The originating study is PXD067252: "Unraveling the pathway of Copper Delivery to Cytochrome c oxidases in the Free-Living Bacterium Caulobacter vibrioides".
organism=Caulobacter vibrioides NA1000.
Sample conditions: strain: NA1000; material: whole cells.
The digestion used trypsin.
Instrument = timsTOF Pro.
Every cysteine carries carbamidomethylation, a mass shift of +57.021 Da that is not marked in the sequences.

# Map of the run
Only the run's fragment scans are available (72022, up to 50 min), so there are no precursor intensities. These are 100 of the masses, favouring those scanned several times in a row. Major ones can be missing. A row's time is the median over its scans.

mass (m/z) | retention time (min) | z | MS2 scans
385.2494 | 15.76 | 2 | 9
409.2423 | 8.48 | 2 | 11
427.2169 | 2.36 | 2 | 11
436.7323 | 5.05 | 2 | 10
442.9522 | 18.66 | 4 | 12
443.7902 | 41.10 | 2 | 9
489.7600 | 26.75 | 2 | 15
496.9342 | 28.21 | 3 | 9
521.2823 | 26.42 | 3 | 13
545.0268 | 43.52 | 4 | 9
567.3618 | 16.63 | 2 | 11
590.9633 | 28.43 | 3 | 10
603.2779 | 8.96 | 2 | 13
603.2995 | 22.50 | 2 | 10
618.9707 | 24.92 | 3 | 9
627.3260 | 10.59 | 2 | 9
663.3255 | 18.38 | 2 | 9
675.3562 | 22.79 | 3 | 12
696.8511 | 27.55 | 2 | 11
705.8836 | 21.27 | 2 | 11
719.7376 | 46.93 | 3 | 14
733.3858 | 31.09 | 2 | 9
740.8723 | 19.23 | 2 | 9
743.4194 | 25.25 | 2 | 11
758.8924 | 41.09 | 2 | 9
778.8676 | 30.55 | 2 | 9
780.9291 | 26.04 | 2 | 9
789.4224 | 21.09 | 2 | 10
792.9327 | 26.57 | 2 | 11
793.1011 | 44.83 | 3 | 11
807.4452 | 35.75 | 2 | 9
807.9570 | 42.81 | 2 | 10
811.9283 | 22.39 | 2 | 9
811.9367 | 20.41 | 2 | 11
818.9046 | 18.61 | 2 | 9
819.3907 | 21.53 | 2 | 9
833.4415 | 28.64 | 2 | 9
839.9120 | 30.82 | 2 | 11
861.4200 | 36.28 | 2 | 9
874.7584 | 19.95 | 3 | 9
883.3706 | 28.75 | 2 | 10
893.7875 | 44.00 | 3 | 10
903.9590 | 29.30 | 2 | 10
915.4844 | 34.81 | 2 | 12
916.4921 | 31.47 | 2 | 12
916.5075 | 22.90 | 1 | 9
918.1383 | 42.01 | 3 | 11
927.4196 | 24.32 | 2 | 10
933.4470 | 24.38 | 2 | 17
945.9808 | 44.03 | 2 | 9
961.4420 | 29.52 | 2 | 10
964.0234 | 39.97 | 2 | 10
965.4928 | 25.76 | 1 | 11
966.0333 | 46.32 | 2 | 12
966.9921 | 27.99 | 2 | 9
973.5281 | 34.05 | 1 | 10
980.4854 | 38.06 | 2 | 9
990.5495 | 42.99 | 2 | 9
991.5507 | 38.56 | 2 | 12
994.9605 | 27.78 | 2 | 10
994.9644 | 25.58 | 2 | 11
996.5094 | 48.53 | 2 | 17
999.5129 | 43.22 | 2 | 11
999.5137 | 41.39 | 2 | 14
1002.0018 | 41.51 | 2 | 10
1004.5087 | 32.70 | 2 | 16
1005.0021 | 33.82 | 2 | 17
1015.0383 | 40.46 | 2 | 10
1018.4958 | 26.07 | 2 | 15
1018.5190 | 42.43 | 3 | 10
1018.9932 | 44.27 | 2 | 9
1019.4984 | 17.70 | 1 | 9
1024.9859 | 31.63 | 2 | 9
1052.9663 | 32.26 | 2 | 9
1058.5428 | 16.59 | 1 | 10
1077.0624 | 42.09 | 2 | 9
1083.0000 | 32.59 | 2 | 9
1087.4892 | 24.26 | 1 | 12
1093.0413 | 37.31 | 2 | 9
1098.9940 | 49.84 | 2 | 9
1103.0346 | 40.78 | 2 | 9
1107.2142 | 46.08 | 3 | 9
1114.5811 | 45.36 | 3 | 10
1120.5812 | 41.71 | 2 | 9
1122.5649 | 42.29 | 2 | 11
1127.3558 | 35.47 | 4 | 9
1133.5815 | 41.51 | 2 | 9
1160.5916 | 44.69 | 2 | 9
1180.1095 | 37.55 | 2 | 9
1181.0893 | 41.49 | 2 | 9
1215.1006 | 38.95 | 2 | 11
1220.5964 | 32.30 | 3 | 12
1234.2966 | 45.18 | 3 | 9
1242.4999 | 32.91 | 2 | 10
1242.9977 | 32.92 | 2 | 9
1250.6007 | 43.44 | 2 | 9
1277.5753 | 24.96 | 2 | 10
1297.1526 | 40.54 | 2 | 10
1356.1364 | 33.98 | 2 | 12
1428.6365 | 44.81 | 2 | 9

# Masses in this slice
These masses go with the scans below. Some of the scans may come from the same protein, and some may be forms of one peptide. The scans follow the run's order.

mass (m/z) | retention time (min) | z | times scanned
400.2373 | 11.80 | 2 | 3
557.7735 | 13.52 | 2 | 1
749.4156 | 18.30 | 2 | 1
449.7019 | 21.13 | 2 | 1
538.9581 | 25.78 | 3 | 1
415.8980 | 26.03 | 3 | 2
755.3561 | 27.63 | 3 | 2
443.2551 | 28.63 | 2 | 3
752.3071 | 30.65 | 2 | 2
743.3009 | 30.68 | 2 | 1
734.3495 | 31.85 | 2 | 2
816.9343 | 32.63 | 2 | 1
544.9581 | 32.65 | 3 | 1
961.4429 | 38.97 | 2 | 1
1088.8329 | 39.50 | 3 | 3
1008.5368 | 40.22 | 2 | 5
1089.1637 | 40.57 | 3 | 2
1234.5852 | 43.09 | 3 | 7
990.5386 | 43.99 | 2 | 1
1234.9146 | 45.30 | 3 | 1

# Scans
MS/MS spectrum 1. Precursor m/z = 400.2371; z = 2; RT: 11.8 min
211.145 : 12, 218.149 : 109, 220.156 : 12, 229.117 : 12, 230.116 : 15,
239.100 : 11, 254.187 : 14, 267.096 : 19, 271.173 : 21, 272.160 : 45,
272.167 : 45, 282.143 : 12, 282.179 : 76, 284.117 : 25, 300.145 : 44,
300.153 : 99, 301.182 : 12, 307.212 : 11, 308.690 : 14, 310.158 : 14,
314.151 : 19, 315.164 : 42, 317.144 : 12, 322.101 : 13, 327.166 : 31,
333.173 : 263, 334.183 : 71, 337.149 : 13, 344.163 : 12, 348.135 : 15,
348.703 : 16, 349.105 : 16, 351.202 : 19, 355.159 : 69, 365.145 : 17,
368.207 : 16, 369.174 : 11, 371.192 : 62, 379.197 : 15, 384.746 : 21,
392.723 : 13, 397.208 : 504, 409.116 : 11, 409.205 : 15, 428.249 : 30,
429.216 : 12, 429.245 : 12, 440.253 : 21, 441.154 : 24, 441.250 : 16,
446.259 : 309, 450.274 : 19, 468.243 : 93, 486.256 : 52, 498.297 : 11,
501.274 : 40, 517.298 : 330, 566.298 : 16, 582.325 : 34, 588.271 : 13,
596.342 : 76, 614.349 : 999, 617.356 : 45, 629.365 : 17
Marked peaks: y2 +AK = 218.149 | y3 +D = 333.173 | y4 +I = 446.259 | y5 +A = 517.298 | y6 +P = 614.349 | b6 = 582.325 | y3-H2O = 315.164 | y4-H2O = 428.249 | y6-H2O = 596.342 | b5-NH3 = 450.274 | internal ID = 229.117 | internal PAI = 282.179 | internal AID = 300.153 | internal AIDA = 371.192 | internal PAID = 397.208 | internal PAIDA = 468.243
Interpretation: GKPAIDAK - 0.99
Protein: Uncharacterized protein (CCNA_00398, A0A0H3C6R0)

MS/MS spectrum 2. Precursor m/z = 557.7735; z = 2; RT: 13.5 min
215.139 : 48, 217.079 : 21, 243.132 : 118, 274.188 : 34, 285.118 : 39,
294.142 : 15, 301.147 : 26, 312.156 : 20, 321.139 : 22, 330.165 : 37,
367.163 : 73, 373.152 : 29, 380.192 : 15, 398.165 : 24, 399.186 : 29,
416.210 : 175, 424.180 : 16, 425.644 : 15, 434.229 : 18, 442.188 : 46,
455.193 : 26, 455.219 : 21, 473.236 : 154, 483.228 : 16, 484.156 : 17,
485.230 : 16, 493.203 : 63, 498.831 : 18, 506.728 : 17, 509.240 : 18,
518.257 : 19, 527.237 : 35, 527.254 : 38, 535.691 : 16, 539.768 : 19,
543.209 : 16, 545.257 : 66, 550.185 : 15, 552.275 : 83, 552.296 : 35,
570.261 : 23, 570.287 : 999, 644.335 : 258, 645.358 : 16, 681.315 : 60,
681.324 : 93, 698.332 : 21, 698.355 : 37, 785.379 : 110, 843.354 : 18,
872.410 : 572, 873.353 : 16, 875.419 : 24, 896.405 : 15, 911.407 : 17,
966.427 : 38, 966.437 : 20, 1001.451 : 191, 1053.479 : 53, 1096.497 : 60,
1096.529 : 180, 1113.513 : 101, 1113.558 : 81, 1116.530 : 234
Marked peaks: y4 = 416.210 | y5 +G = 473.236 | y6 +P = 570.287 | y8 +SQ = 785.379 | y9 +S = 872.410 | y10 +E = 1001.451 | b2 +LE = 243.132 | b3 +S = 330.165 | b5 +SQ = 545.257 | b9 = 911.407 | y3-H2O = 301.147 | y5-H2O = 455.219 | y6-H2O = 552.275 | b3-H2O = 312.156 | b4-H2O = 399.186 | b7-H2O = 681.324 | a2 = 215.139 | internal PGPD = 367.163 | internal QPGP = 380.192 | internal PGPDG = 424.180
Interpretation: LESSQPGPDGK - 0.99
Protein: Uncharacterized protein (CCNA_00398, A0A0H3C6R0)

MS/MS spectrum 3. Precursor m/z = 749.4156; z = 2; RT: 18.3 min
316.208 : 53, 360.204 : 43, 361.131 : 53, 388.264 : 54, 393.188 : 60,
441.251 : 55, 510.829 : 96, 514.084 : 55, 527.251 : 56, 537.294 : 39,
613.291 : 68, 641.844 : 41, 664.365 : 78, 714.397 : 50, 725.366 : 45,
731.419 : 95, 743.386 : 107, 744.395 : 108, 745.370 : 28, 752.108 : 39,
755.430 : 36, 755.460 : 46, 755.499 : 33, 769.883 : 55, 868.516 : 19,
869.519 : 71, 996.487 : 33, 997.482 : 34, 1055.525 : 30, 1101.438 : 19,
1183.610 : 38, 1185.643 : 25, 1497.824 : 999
Marked peaks: y7 = 755.430 | y8 +L = 868.516 | y13 2+ = 664.365 | b8 = 743.386 | b11 +PTN = 1055.525 | b12 +K = 1183.610 | b8-H2O = 725.366
Interpretation: GIGGGCKLPTNKPKA - 0.90
Protein: Uncharacterized protein (CCNA_00398, A0A0H3C6R0)

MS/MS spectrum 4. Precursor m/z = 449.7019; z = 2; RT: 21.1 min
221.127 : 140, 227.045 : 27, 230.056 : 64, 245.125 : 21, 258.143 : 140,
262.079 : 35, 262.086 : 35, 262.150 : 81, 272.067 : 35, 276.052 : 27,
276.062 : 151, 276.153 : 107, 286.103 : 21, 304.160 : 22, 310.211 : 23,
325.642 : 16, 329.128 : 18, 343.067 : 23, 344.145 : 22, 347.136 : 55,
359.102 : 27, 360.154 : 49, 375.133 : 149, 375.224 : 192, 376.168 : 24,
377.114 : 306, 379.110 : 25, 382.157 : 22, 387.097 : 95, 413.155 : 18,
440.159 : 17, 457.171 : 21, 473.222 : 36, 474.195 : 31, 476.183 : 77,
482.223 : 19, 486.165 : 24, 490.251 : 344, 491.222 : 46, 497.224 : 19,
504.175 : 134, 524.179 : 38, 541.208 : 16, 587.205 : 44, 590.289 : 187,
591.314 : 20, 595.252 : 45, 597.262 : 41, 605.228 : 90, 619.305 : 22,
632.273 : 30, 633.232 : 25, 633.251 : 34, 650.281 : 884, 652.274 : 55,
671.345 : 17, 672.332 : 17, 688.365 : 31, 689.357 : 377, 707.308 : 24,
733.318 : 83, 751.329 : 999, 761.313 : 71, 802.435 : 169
Marked peaks: y2 +EK = 276.153 | y3 +V = 375.224 | y4 +D = 490.251 | y5 +C = 650.281 | y5 2+ = 325.642 | y6 +T = 751.329 | y6 2+ = 376.168 | b4 = 524.179 | y2-H2O = 258.143 | y4-NH3 = 473.222 | y5-H2O = 632.273 | y5-NH3 = 633.251 | y6-H2O = 733.318 | a2 = 221.127 | internal TC = 262.086 | internal CD = 276.062 | internal DVE = 344.145 | internal TCD-H2O = 359.102 | internal CDV = 375.133 | internal TCD = 377.114 | internal TCDV = 476.183 | internal CDVE = 504.175
Interpretation: FTCDVEK - 0.99
Protein: Uncharacterized protein (CCNA_00398, A0A0H3C6R0)

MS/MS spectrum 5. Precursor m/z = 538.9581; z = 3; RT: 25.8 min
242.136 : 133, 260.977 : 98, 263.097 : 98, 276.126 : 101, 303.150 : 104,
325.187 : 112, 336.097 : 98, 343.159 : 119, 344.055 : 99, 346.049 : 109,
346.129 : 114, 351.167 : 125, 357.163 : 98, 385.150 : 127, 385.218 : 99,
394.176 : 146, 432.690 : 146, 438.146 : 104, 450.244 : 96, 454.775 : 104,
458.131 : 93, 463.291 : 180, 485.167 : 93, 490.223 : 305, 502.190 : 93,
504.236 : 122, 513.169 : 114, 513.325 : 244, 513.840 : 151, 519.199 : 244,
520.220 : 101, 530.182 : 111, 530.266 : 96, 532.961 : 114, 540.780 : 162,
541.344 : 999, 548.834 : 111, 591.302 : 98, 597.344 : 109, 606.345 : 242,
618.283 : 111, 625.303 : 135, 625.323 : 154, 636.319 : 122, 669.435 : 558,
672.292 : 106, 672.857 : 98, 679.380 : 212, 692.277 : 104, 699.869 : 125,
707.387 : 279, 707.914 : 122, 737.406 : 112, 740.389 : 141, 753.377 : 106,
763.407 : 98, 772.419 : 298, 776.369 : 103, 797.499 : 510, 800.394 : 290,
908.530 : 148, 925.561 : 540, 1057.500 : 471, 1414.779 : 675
Marked peaks: y5 = 541.344 | y6 +K = 669.435 | y7 +Q = 797.499 | y8 +Q = 925.561 | y8 2+ = 463.291 | y12 2+ = 679.380 | y13 +G = 1414.779 | y14 2+ +E = 772.419 | y8-NH3 = 908.530 | y8-NH3 2+ = 454.775 | y11-NH3 2+ = 597.344 | y14-H2O 2+ = 763.407 | b5-H2O = 502.190 | b7-H2O = 672.292 | b10-NH3 = 1057.500 | precursor-H2O 3+ = 532.961 | internal QQK = 385.218
Interpretation: AEGFDAVQQKPVVAR - 0.99
Protein: histidine kinase (CCNA_03083, A0A0H3CAQ3)

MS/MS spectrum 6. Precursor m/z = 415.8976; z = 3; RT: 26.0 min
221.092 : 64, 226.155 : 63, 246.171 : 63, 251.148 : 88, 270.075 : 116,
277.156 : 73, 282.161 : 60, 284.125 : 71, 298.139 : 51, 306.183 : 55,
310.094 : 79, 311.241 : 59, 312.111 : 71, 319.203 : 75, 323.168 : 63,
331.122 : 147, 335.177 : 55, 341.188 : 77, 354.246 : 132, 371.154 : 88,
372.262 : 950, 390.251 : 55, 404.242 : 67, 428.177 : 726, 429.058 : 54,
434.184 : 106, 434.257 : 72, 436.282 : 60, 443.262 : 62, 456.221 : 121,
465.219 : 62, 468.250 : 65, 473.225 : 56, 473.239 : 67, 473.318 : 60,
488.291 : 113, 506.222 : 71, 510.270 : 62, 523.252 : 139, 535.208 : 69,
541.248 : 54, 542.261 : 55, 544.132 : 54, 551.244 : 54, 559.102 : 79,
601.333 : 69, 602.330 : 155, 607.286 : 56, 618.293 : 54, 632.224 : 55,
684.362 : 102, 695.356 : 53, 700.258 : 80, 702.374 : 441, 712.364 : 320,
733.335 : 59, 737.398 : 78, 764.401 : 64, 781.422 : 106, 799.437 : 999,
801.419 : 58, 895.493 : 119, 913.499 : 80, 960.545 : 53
Marked peaks: y3 +PKK = 372.262 | y5 +ND = 601.333 | y6 +T = 702.374 | y7 +P = 799.437 | b2 +YG = 221.092 | y6-H2O = 684.362 | y7-H2O = 781.422 | y8-NH3 = 895.493 | a3 = 306.183 | internal PTND = 428.177
Interpretation: YGLLPTNDPKK - 0.99
Protein: Uncharacterized protein (CCNA_00398, A0A0H3C6R0)

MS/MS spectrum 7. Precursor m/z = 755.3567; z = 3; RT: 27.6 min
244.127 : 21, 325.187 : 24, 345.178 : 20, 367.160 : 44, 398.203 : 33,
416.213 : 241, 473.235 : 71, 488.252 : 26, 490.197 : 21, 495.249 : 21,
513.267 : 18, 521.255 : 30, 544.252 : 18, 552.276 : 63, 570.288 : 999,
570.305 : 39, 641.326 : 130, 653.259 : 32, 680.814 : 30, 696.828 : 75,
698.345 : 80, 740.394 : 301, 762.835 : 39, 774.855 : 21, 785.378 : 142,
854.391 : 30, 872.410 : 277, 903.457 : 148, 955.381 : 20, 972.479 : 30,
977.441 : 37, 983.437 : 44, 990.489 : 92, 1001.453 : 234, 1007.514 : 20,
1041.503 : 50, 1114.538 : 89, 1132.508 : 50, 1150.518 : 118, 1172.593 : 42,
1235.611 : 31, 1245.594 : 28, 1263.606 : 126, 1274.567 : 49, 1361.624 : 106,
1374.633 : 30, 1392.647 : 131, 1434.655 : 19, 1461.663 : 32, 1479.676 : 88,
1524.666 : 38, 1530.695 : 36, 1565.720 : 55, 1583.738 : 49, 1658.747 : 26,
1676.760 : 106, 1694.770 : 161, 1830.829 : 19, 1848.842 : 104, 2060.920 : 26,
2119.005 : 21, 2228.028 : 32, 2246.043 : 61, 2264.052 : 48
Against scan 2, this peptide measures about 1149.52 Da heavier. Shared peaks include scan 2's y5, y6, y8, y9 and y10. Shifted by that mass: scan 2's b2 to 1392.647 (b12 here), b3 to 1479.676 (b13 here), b5 to 1694.770 (b15 here), b9 to 2060.920 (b19 here).
Marked peaks: y5 = 473.235 | y6 +P = 570.288 | y7 +Q = 698.345 | y8 +S = 785.378 | y9 +S = 872.410 | y10 +E = 1001.453 | y11 +L = 1114.538 | y12 +C = 1274.567 | y14 +YS = 1524.666 | y14 2+ = 762.835 | b2 +KD = 244.127 | b3 +T = 345.178 | b4 +A = 416.213 | b5 +P = 513.267 | b6 +Q = 641.326 | b7 +V = 740.394 | b8 +Y = 903.457 | b9 +S = 990.489 | b10 +C = 1150.518 | b11 +L = 1263.606 | b12 +E = 1392.647 | b12 2+ = 696.828 | b13 +S = 1479.676 | b15 +SQ = 1694.770 | b17 +PG = 1848.842 | b19 +PD = 2060.920 | y6-H2O = 552.276 | y10-H2O = 983.437 | b4-H2O = 398.203 | b9-H2O = 972.479 | b10-H2O = 1132.508 | b11-H2O = 1245.594 | b12-H2O = 1374.633 | b13-H2O = 1461.663 | b14-H2O 2+ = 774.855 | b15-H2O = 1676.760 | b17-H2O = 1830.829 | a11 = 1235.611 | precursor = 2264.052 | internal PQV = 325.187 | internal PGPD = 367.160 | internal PQVY = 488.252 | internal SCLE = 490.197
Interpretation: KDTAPQVYSCLESSQPGPDGK - 0.99
Protein: Uncharacterized protein (CCNA_00398, A0A0H3C6R0)

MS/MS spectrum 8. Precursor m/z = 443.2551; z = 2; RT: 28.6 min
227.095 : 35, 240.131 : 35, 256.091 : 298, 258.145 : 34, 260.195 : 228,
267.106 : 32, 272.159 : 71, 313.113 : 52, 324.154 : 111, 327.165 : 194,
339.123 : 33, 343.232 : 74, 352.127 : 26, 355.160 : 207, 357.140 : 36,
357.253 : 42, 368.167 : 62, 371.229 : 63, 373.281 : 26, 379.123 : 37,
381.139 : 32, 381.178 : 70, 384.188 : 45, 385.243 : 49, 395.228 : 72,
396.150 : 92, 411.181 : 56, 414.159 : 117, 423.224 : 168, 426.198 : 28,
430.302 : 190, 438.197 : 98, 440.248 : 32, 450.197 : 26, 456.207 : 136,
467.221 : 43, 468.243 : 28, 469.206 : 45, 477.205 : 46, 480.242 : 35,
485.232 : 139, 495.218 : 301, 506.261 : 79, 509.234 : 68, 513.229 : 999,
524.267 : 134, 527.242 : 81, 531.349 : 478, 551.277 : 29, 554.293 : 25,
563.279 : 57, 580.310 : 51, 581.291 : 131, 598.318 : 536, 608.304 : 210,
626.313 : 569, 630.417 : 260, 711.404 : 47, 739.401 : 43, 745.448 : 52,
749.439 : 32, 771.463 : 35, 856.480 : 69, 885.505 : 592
Marked peaks: no assignments
Interpretation: unidentified

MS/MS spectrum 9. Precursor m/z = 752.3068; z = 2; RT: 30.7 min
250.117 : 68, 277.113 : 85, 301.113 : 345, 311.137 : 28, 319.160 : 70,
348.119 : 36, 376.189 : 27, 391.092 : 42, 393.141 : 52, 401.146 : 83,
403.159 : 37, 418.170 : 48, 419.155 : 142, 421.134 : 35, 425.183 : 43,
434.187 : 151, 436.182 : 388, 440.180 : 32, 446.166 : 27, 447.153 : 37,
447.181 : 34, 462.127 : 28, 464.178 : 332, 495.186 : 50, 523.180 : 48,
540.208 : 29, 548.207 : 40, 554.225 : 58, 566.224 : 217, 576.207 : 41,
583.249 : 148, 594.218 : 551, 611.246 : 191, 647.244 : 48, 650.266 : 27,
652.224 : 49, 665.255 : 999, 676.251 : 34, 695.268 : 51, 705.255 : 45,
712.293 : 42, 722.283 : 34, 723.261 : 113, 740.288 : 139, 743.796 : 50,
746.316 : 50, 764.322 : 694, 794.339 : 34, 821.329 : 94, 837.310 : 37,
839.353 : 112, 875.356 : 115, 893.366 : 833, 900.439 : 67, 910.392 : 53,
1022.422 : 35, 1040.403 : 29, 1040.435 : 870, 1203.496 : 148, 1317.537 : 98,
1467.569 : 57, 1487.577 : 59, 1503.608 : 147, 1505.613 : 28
Marked peaks: y3 +DGK = 319.160 | y4 +D = 434.187 | y5 +C = 594.218 | y6 +A = 665.255 | y7 +V = 764.322 | y8 +E = 893.366 | y8 2+ = 447.181 | y9 +F = 1040.435 | y10 +Y = 1203.496 | y11 +N = 1317.537 | b3 +ADN = 301.113 | b4 +Y = 464.178 | b5 +F = 611.246 | b6 +E = 740.288 | b7 +V = 839.353 | b8 +A = 910.392 | y5-H2O = 576.207 | y6-H2O = 647.244 | y7-H2O = 746.316 | y8-H2O = 875.356 | y9-H2O = 1022.422 | y11-H2O 2+ = 650.266 | b4-H2O = 446.166 | b4-NH3 = 447.153 | b6-H2O = 722.283 | b6-NH3 = 723.261 | a4 = 436.182 | a5 = 583.249 | a6 = 712.293 | precursor-NH3 2+ = 743.796 | precursor = 1503.608 | internal YF = 311.137 | internal FEV = 376.189 | internal CDD = 391.092 | internal DNY = 393.141 | internal NYF = 425.183 | internal YFE = 440.180 | internal ACDD = 462.127 | internal DNYF = 540.208 | internal NYFE = 554.225
Interpretation: ADNYFEVACDDGK - 0.99
Protein: Uncharacterized protein (CCNA_00398, A0A0H3C6R0)

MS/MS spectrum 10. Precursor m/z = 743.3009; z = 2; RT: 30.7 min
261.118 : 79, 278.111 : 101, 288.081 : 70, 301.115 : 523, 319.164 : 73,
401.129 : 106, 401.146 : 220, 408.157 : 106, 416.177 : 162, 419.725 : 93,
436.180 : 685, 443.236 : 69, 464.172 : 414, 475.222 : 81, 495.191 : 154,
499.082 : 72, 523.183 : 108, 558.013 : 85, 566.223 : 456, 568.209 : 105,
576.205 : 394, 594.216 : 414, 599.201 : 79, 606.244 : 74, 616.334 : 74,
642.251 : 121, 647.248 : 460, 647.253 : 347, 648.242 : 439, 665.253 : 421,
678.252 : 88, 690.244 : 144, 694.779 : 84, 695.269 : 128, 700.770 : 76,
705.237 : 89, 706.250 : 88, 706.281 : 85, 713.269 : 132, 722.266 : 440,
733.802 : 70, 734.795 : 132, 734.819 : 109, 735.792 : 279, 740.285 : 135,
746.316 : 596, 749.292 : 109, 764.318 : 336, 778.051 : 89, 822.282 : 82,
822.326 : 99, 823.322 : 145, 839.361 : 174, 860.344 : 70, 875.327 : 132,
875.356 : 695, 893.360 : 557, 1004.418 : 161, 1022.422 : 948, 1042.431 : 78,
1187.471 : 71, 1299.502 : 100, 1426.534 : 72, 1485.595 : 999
Relative to scan 9, this peptide measures about 18.01 Da lighter. Shared peaks include that scan's b3, b4, b6, b7 and y3. Moved by the same mass: scan 9's y4 to 416.177, y5 to 576.205, y6 to 647.248, y7 to 746.316, y8 to 875.356.
Marked peaks: y3 +DGK = 319.164 | y4 +D[Dehydrated] = 416.177 | y5 +C = 576.205 | y6 +A = 647.248 | y7 +V = 746.316 | y8 +E = 875.356 | y9 +F = 1022.422 | b3 +ADN = 301.115 | b4 +Y = 464.172 | b6 +FE = 740.285 | b7 +V = 839.361 | y9-H2O = 1004.418 | b5-NH3 = 594.216 | b6-H2O = 722.266 | b7-NH3 = 822.326 | b8-NH3 = 893.360 | a4 = 436.180 | precursor-NH3 2+ = 734.795 | precursor = 1485.595
Interpretation: ADNYFEVACD[Dehydrated]DGK - 0.65 or ADNYFEVACDD[Dehydrated]GK - 0.20
Positional isomers that this scan does not fully resolve.
Protein: Uncharacterized protein (CCNA_00398, A0A0H3C6R0)

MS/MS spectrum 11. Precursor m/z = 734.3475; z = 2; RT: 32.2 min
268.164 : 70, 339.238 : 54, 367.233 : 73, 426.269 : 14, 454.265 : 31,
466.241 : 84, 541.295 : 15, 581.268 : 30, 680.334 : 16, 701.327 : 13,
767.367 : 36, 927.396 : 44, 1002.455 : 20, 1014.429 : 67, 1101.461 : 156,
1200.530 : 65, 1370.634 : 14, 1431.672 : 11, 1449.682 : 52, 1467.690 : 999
Marked peaks: y4 = 466.241 | y5 +D = 581.268 | y6 +V = 680.334 | y7 +S = 767.367 | y8 +C = 927.396 | y9 +S = 1014.429 | y10 +S = 1101.461 | y11 +V = 1200.530 | y13 +GL = 1370.634 | b3 +PGL = 268.164 | b4 +V = 367.233 | b5 +S = 454.265 | b6 +S = 541.295 | b7 +C = 701.327 | b10 +SVD = 1002.455 | a4 = 339.238 | a5 = 426.269 | precursor = 1467.690
Interpretation: PGLVSSCSVDGFSR - 0.99
Protein: Stalk cross-band protein StpC (stpC, A0A0H3CAU4)

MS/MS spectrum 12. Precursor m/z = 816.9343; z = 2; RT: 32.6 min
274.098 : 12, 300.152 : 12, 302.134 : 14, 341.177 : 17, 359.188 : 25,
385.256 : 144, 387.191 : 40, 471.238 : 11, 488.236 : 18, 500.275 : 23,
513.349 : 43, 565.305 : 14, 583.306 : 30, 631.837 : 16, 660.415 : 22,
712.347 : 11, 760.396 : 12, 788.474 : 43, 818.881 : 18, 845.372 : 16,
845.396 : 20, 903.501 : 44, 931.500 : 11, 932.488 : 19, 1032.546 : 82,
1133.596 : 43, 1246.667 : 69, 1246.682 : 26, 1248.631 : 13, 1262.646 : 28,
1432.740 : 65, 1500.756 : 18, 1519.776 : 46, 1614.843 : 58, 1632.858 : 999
Marked peaks: y3 +PLR = 385.256 | y4 +K = 513.349 | y5 +F = 660.415 | y6 +Q = 788.474 | y7 +D = 903.501 | y8 +E = 1032.546 | y9 +T = 1133.596 | y10 +L = 1246.682 | y12 +GE = 1432.740 | y13 +S = 1519.776 | y13 2+ = 760.396 | b4 = 387.191 | b5 +L = 500.275 | b8 +TED = 845.396 | b11 +QFK = 1248.631 | b6-H2O = 583.306 | b7-H2O = 712.347 | precursor = 1632.858
Interpretation: LSGELTEDQFKPLR - 0.99
Protein: Sulfite reductase, beta subunit (cysI, A0A0H3C5T3)

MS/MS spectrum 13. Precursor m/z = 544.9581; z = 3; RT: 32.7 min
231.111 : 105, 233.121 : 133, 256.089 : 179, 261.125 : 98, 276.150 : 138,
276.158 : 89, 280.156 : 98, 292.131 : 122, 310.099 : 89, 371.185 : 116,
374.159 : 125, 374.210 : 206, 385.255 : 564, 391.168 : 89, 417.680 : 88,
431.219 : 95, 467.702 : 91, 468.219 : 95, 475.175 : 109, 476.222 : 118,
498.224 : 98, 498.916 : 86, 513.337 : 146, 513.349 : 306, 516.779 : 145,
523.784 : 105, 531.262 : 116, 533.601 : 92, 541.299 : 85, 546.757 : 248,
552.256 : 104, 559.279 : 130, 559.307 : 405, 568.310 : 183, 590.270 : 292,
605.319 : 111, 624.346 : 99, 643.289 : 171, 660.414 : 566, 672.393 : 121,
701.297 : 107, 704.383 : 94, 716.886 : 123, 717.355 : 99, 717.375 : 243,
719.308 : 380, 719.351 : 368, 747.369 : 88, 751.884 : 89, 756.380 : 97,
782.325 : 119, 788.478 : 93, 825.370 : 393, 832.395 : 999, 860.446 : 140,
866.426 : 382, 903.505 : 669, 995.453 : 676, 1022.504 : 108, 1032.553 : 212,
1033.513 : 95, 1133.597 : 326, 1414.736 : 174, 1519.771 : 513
The same neutral mass as scan 12, at another charge and at about the same time. Shared peaks include that scan's y3, y4, y5, y6, y7, y8, y9 and y13.
Marked peaks: y3 +PLR = 385.255 | y4 +K = 513.349 | y5 +F = 660.414 | y6 +Q = 788.478 | y7 +D = 903.505 | y8 +E = 1032.553 | y8 2+ = 516.779 | y9 +T = 1133.597 | y12 2+ +GEL = 716.886 | y13 +S = 1519.771 | y12-H2O = 1414.736 | y13-NH3 2+ = 751.884
Interpretation: LSGELTEDQFKPLR - 0.99
Protein: Sulfite reductase, beta subunit (cysI, A0A0H3C5T3)

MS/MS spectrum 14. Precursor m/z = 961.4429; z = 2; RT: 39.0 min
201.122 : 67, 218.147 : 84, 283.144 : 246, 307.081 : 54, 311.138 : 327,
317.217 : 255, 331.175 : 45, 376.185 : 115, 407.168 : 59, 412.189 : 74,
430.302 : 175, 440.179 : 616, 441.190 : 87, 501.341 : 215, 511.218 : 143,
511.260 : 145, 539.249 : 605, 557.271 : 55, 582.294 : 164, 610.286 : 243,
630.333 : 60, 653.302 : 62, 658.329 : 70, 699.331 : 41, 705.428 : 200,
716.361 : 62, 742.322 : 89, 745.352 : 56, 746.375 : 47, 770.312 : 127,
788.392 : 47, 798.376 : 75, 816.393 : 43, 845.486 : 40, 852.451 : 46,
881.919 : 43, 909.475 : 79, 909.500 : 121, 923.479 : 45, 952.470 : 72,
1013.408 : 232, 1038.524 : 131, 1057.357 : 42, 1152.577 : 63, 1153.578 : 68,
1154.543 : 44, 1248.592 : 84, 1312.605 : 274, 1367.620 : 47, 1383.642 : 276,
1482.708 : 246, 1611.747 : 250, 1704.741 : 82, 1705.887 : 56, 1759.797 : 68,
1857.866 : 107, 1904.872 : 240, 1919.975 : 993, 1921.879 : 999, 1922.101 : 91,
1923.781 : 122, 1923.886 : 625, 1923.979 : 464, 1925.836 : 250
Marked peaks: y2 +AK = 218.147 | y3 +V = 317.217 | y4 +L = 430.302 | y5 +A = 501.341 | y7 +GF = 705.428 | y8 +M[Oxidation] = 852.451 | y9 +G = 909.475 | y10 +E = 1038.524 | y11 +N = 1152.577 | y12 +C = 1312.605 | y13 +A = 1383.642 | y14 +V = 1482.708 | y15 +E = 1611.747 | b2 +YF = 311.138 | b3 +E = 440.179 | b4 +V = 539.249 | b5 +A = 610.286 | b6 +C = 770.312 | b8 +NE = 1013.408 | b15 = 1704.741 | y2-NH3 = 201.122 | y9-CH4SO = 845.486 | y10-NH3 2+ = 511.260 | a2 = 283.144 | a3 = 412.189 | a5 = 582.294 | a6 = 742.322 | precursor = 1921.879 | internal FEV = 376.185 | y11 M+1 = 1153.578
Interpretation: YFEVACNEGM[Oxidation]GFALVAK - 0.99
Protein: Uncharacterized protein (CCNA_00398, A0A0H3C6R0)

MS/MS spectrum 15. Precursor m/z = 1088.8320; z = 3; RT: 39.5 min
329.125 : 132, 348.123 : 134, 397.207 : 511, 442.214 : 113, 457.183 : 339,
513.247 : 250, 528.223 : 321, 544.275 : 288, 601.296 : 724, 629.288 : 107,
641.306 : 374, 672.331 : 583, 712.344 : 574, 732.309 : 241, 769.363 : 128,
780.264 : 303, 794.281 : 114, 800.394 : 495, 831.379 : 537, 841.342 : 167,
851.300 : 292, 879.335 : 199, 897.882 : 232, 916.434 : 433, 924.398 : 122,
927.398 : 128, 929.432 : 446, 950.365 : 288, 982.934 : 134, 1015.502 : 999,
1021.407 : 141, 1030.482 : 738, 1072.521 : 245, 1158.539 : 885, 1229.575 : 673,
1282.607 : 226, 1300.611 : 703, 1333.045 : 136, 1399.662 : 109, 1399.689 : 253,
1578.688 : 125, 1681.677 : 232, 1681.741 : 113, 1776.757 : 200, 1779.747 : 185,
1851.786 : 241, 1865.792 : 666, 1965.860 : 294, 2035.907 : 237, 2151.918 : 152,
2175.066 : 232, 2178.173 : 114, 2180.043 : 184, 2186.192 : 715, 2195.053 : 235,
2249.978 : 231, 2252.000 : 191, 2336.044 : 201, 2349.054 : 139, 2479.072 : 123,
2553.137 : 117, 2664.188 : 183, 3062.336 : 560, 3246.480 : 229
Marked peaks: y3 +YSK = 397.207 | y4 +F = 544.275 | y5 +G = 601.296 | y6 +A = 672.331 | y7 +Q = 800.394 | y8 +E = 929.432 | y9 +T = 1030.482 | y10 +Q = 1158.539 | y11 +A = 1229.575 | y12 +A = 1300.611 | y13 +V = 1399.689 | y22 = 2249.978 | y23 +V = 2349.054 | y25 +GF = 2553.137 | b4 = 442.214 | b5 +A = 513.247 | b6 +Q = 641.306 | b7 +A = 712.344 | b8 +G = 769.363 | b9 +F = 916.434 | b10 +V = 1015.502 | b11 +G = 1072.521 | b16 = 1578.688 | b19 +TDA = 1865.792 | b21 +VA = 2035.907 | b24 +AQT = 2336.044 | b27 +EQA = 2664.188 | y12-H2O = 1282.607 | y24-NH3 = 2479.072 | y30-H2O = 3062.336 | b18-H2O = 1776.757 | internal PCA = 329.125 | internal MTD = 348.123 | internal PCAQ = 457.183 | internal PCAQA = 528.223
Interpretation: AIPCAQAGFVGGGCTMTDAVAAQTEQAGFYSK - 0.99
Protein: Uncharacterized protein (CCNA_00398, A0A0H3C6R0)

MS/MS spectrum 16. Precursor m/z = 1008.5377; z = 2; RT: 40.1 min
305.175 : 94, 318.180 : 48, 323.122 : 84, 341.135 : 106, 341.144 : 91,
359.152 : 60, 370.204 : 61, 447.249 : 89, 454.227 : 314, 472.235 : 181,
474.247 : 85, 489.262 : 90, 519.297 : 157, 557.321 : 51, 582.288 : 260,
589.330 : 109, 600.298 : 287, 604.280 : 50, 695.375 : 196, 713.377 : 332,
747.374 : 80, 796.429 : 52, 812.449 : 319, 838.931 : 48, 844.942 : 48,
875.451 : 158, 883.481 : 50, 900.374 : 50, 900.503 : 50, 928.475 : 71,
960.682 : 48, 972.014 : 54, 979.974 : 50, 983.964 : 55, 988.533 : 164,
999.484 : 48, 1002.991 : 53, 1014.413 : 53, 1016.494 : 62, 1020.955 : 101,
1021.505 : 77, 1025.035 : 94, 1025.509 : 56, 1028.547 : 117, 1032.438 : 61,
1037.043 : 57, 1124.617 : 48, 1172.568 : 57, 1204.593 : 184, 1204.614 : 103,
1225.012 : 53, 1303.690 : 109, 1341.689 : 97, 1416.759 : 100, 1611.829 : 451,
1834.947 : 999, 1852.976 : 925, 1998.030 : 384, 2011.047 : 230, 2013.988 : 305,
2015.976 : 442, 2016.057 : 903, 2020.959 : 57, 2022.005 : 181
Marked peaks: y3 +GTK = 305.175 | y5 +AA = 447.249 | y7 +AA = 589.330 | y10 +NTA = 875.451 | y11 +L = 988.533 | y13 +DT = 1204.614 | y14 +V = 1303.690 | y15 +I = 1416.759 | b3 +Q[Deamidated]TQ = 359.152 | b4 +L = 472.235 | b5 +Q = 600.298 | b6 +I = 713.377 | b7 +V = 812.449 | b3-H2O = 341.144 | b4-H2O = 454.227 | b5-H2O = 582.288 | b6-H2O = 695.375 | precursor = 2016.057 | internal QLQ = 370.204
Interpretation: Q[Deamidated]TQLQIVDTLNTAAAAAGTK - 0.75 or QTQ[Deamidated]LQIVDTLNTAAAAAGTK - 0.10
Positional isomers that this scan does not fully resolve.
Protein: Uncharacterized protein (CCNA_00398, A0A0H3C6R0)

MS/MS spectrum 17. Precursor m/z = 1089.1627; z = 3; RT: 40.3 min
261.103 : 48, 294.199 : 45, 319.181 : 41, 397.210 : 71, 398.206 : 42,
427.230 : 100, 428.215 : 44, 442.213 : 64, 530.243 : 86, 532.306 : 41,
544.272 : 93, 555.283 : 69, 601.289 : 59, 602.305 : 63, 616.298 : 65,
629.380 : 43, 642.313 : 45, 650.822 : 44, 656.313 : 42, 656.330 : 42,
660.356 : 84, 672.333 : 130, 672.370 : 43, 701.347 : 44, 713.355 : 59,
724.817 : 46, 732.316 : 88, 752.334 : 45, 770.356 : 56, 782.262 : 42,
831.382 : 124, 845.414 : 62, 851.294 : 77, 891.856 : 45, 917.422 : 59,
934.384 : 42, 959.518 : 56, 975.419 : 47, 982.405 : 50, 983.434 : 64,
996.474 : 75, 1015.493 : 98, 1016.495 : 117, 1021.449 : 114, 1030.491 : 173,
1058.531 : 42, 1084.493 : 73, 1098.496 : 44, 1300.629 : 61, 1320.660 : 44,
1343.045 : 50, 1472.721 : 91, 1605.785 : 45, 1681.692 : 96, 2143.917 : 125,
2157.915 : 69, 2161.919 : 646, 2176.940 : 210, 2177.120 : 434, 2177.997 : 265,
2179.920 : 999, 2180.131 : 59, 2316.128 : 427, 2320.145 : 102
Against scan 15, the neutral mass is about 0.99 Da heavier. Shared peaks include that scan's b4, y3, y4, y5, y6, y9 and y12. Moved by the same mass: scan 15's b8 to 770.356, b9 to 917.422, b10 to 1016.495.
Marked peaks: y3 +YSK = 397.210 | y4 +F = 544.272 | y5 +G = 601.289 | y6 +A = 672.333 | y9 +TEQ = 1030.491 | y12 +AAQ = 1300.629 | y12 2+ = 650.822 | b4 = 442.213 | b8 = 770.356 | b9 +F = 917.422 | b10 +V = 1016.495 | b8-H2O = 752.334
Interpretation: AIPCAQ[Deamidated]AGFVGGGCTMTDAVAAQTEQAGFYSK - 0.85
Protein: Uncharacterized protein (CCNA_00398, A0A0H3C6R0)

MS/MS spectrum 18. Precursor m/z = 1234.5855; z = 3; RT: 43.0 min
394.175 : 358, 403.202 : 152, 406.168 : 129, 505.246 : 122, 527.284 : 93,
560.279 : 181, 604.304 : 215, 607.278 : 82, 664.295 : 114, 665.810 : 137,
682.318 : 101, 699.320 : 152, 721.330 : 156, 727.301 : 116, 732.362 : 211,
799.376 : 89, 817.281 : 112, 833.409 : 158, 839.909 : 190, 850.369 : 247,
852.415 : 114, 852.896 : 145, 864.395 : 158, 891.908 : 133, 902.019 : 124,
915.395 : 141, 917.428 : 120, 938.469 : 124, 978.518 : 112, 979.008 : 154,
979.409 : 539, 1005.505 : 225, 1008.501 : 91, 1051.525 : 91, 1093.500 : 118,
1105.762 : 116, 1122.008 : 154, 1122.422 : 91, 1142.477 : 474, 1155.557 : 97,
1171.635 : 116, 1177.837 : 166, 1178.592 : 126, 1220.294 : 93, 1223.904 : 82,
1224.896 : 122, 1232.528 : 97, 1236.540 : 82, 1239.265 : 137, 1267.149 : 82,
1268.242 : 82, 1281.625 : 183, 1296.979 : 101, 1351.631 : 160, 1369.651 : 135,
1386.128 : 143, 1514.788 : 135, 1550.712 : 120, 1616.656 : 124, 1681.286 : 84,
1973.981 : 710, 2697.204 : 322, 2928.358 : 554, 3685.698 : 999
Marked peaks: y3 +SCK = 394.175 | y5 +NV = 607.278 | y6 +G = 664.295 | y7 +G = 721.330 | y8 +E = 850.369 | y9 +E = 979.409 | y10 +Y = 1142.477 | y25 = 2697.204 | b5 = 406.168 | b6 +V = 505.246 | b7 +V = 604.304 | b8 +Q = 732.362 | b9 +T = 833.409 | b11 +TA = 1005.505 | y12-NH3 = 1351.631 | b10-NH3 = 917.428
Interpretation: GGAGYVVQTTAPMNIGGEVAVNSCLLYEEGGNVSCK - 0.90
Protein: Uncharacterized protein (CCNA_00398, A0A0H3C6R0)

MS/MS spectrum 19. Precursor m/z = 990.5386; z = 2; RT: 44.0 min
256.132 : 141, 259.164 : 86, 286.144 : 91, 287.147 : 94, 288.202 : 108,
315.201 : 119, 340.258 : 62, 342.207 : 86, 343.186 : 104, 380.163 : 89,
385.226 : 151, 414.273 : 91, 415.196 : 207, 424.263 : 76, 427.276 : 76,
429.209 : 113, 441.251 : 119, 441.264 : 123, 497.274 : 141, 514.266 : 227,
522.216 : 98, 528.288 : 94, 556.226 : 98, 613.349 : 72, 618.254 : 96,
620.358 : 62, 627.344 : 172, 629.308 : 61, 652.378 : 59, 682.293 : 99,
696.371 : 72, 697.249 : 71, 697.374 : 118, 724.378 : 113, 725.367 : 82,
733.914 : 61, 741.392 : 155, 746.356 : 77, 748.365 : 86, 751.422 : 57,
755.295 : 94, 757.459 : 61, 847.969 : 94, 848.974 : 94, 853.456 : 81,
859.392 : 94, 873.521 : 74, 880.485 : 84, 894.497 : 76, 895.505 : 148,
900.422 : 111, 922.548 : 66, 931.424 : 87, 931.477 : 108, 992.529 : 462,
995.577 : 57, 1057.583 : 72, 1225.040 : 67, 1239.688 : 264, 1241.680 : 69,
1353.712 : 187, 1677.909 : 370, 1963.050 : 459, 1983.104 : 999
Marked peaks: y2 +LR = 288.202 | y6 = 757.459 | y8 +TH = 995.577 | y10 +PF = 1239.688 | y10 2+ = 620.358 | y11 +N = 1353.712 | y12 2+ +L = 733.914 | y14 2+ +VE = 847.969 | b3 +WVV = 385.226 | b4 +E = 514.266 | b5 +L = 627.344 | b6 +N = 741.392 | y14-NH3 = 1677.909 | b6-NH3 = 724.378
Interpretation: WVVELNPFTHQVELLR - 0.99
Protein: ABC-type polysaccharide/polyol phosphate export system, permease component (CCNA_00671, A0A0H3C603)

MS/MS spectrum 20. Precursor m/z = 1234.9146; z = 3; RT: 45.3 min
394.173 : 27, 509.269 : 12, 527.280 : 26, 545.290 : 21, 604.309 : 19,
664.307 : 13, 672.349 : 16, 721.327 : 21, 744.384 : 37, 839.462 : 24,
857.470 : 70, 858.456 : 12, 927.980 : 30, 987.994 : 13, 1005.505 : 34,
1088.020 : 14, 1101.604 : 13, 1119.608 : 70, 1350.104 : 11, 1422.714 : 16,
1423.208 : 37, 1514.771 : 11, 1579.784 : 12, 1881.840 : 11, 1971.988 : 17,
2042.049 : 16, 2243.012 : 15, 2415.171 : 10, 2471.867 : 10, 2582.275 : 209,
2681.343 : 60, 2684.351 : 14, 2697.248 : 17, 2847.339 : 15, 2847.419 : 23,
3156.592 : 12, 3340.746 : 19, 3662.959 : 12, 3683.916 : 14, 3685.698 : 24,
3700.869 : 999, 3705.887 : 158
Marked peaks: y3 +SCK = 394.173 | y6 +GNV = 664.307 | y7 +G = 721.327 | y25 = 2697.248 | b7 = 604.309 | b11 = 1005.505 | y17-H2O = 1881.840
Interpretation: GGAGYVVQTTAPMNIGGEVAVNSCLLYEEGGNVSCK at M+1 - 0.55
Protein: Uncharacterized protein (CCNA_00398, A0A0H3C6R0), if the peptide is right

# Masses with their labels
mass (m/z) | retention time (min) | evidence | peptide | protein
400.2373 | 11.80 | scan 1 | GKPAIDAK | Uncharacterized protein (A0A0H3C6R0)
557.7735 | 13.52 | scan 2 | LESSQPGPDGK | Uncharacterized protein (A0A0H3C6R0)
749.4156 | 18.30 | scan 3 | GIGGGCKLPTNKPKA | Uncharacterized protein (A0A0H3C6R0)
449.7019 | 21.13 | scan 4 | FTCDVEK | Uncharacterized protein (A0A0H3C6R0)
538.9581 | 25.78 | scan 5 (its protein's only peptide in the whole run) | AEGFDAVQQKPVVAR | histidine kinase (A0A0H3CAQ3) (rests on one peptide)
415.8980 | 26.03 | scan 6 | YGLLPTNDPKK | Uncharacterized protein (A0A0H3C6R0)
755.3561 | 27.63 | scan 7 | KDTAPQVYSCLESSQPGPDGK | Uncharacterized protein (A0A0H3C6R0)
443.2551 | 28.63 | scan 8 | no label | -
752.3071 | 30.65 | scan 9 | ADNYFEVACDDGK | Uncharacterized protein (A0A0H3C6R0)
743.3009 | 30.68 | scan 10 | ADNYFEVACD[Dehydrated]DGK (site uncertain) | Uncharacterized protein (A0A0H3C6R0)
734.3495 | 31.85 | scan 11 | PGLVSSCSVDGFSR | stpC
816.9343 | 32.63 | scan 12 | LSGELTEDQFKPLR | cysI
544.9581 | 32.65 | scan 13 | LSGELTEDQFKPLR | cysI
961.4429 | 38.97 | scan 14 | YFEVACNEGM[Oxidation]GFALVAK | Uncharacterized protein (A0A0H3C6R0)
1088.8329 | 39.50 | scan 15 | AIPCAQAGFVGGGCTMTDAVAAQTEQAGFYSK | Uncharacterized protein (A0A0H3C6R0)
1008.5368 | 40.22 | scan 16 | Q[Deamidated]TQLQIVDTLNTAAAAAGTK (site uncertain) | Uncharacterized protein (A0A0H3C6R0)
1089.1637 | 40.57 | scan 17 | AIPCAQ[Deamidated]AGFVGGGCTMTDAVAAQTEQAGFYSK | Uncharacterized protein (A0A0H3C6R0)
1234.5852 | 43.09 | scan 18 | GGAGYVVQTTAPMNIGGEVAVNSCLLYEEGGNVSCK | Uncharacterized protein (A0A0H3C6R0)
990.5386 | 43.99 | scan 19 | WVVELNPFTHQVELLR | ABC-type polysaccharide/polyol phosphate export system, permease component (A0A0H3C603)
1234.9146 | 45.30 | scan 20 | GGAGYVVQTTAPMNIGGEVAVNSCLLYEEGGNVSCK at M+1 (uncertain) | Uncharacterized protein (A0A0H3C6R0), if the peptide is right

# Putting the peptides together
- Scans 1, 2, 3, 4, 6, 7, 9, 10, 14, 15, 16, 17 and 18: 11 peptides of Uncharacterized protein (CCNA_00398, A0A0H3C6R0). These scans cover residues 34-41, 79-116, 168-203, 208-227, 241-253, 269-300, 307-324 and 438-452 of its 452 residues. Scan 20 may belong here too.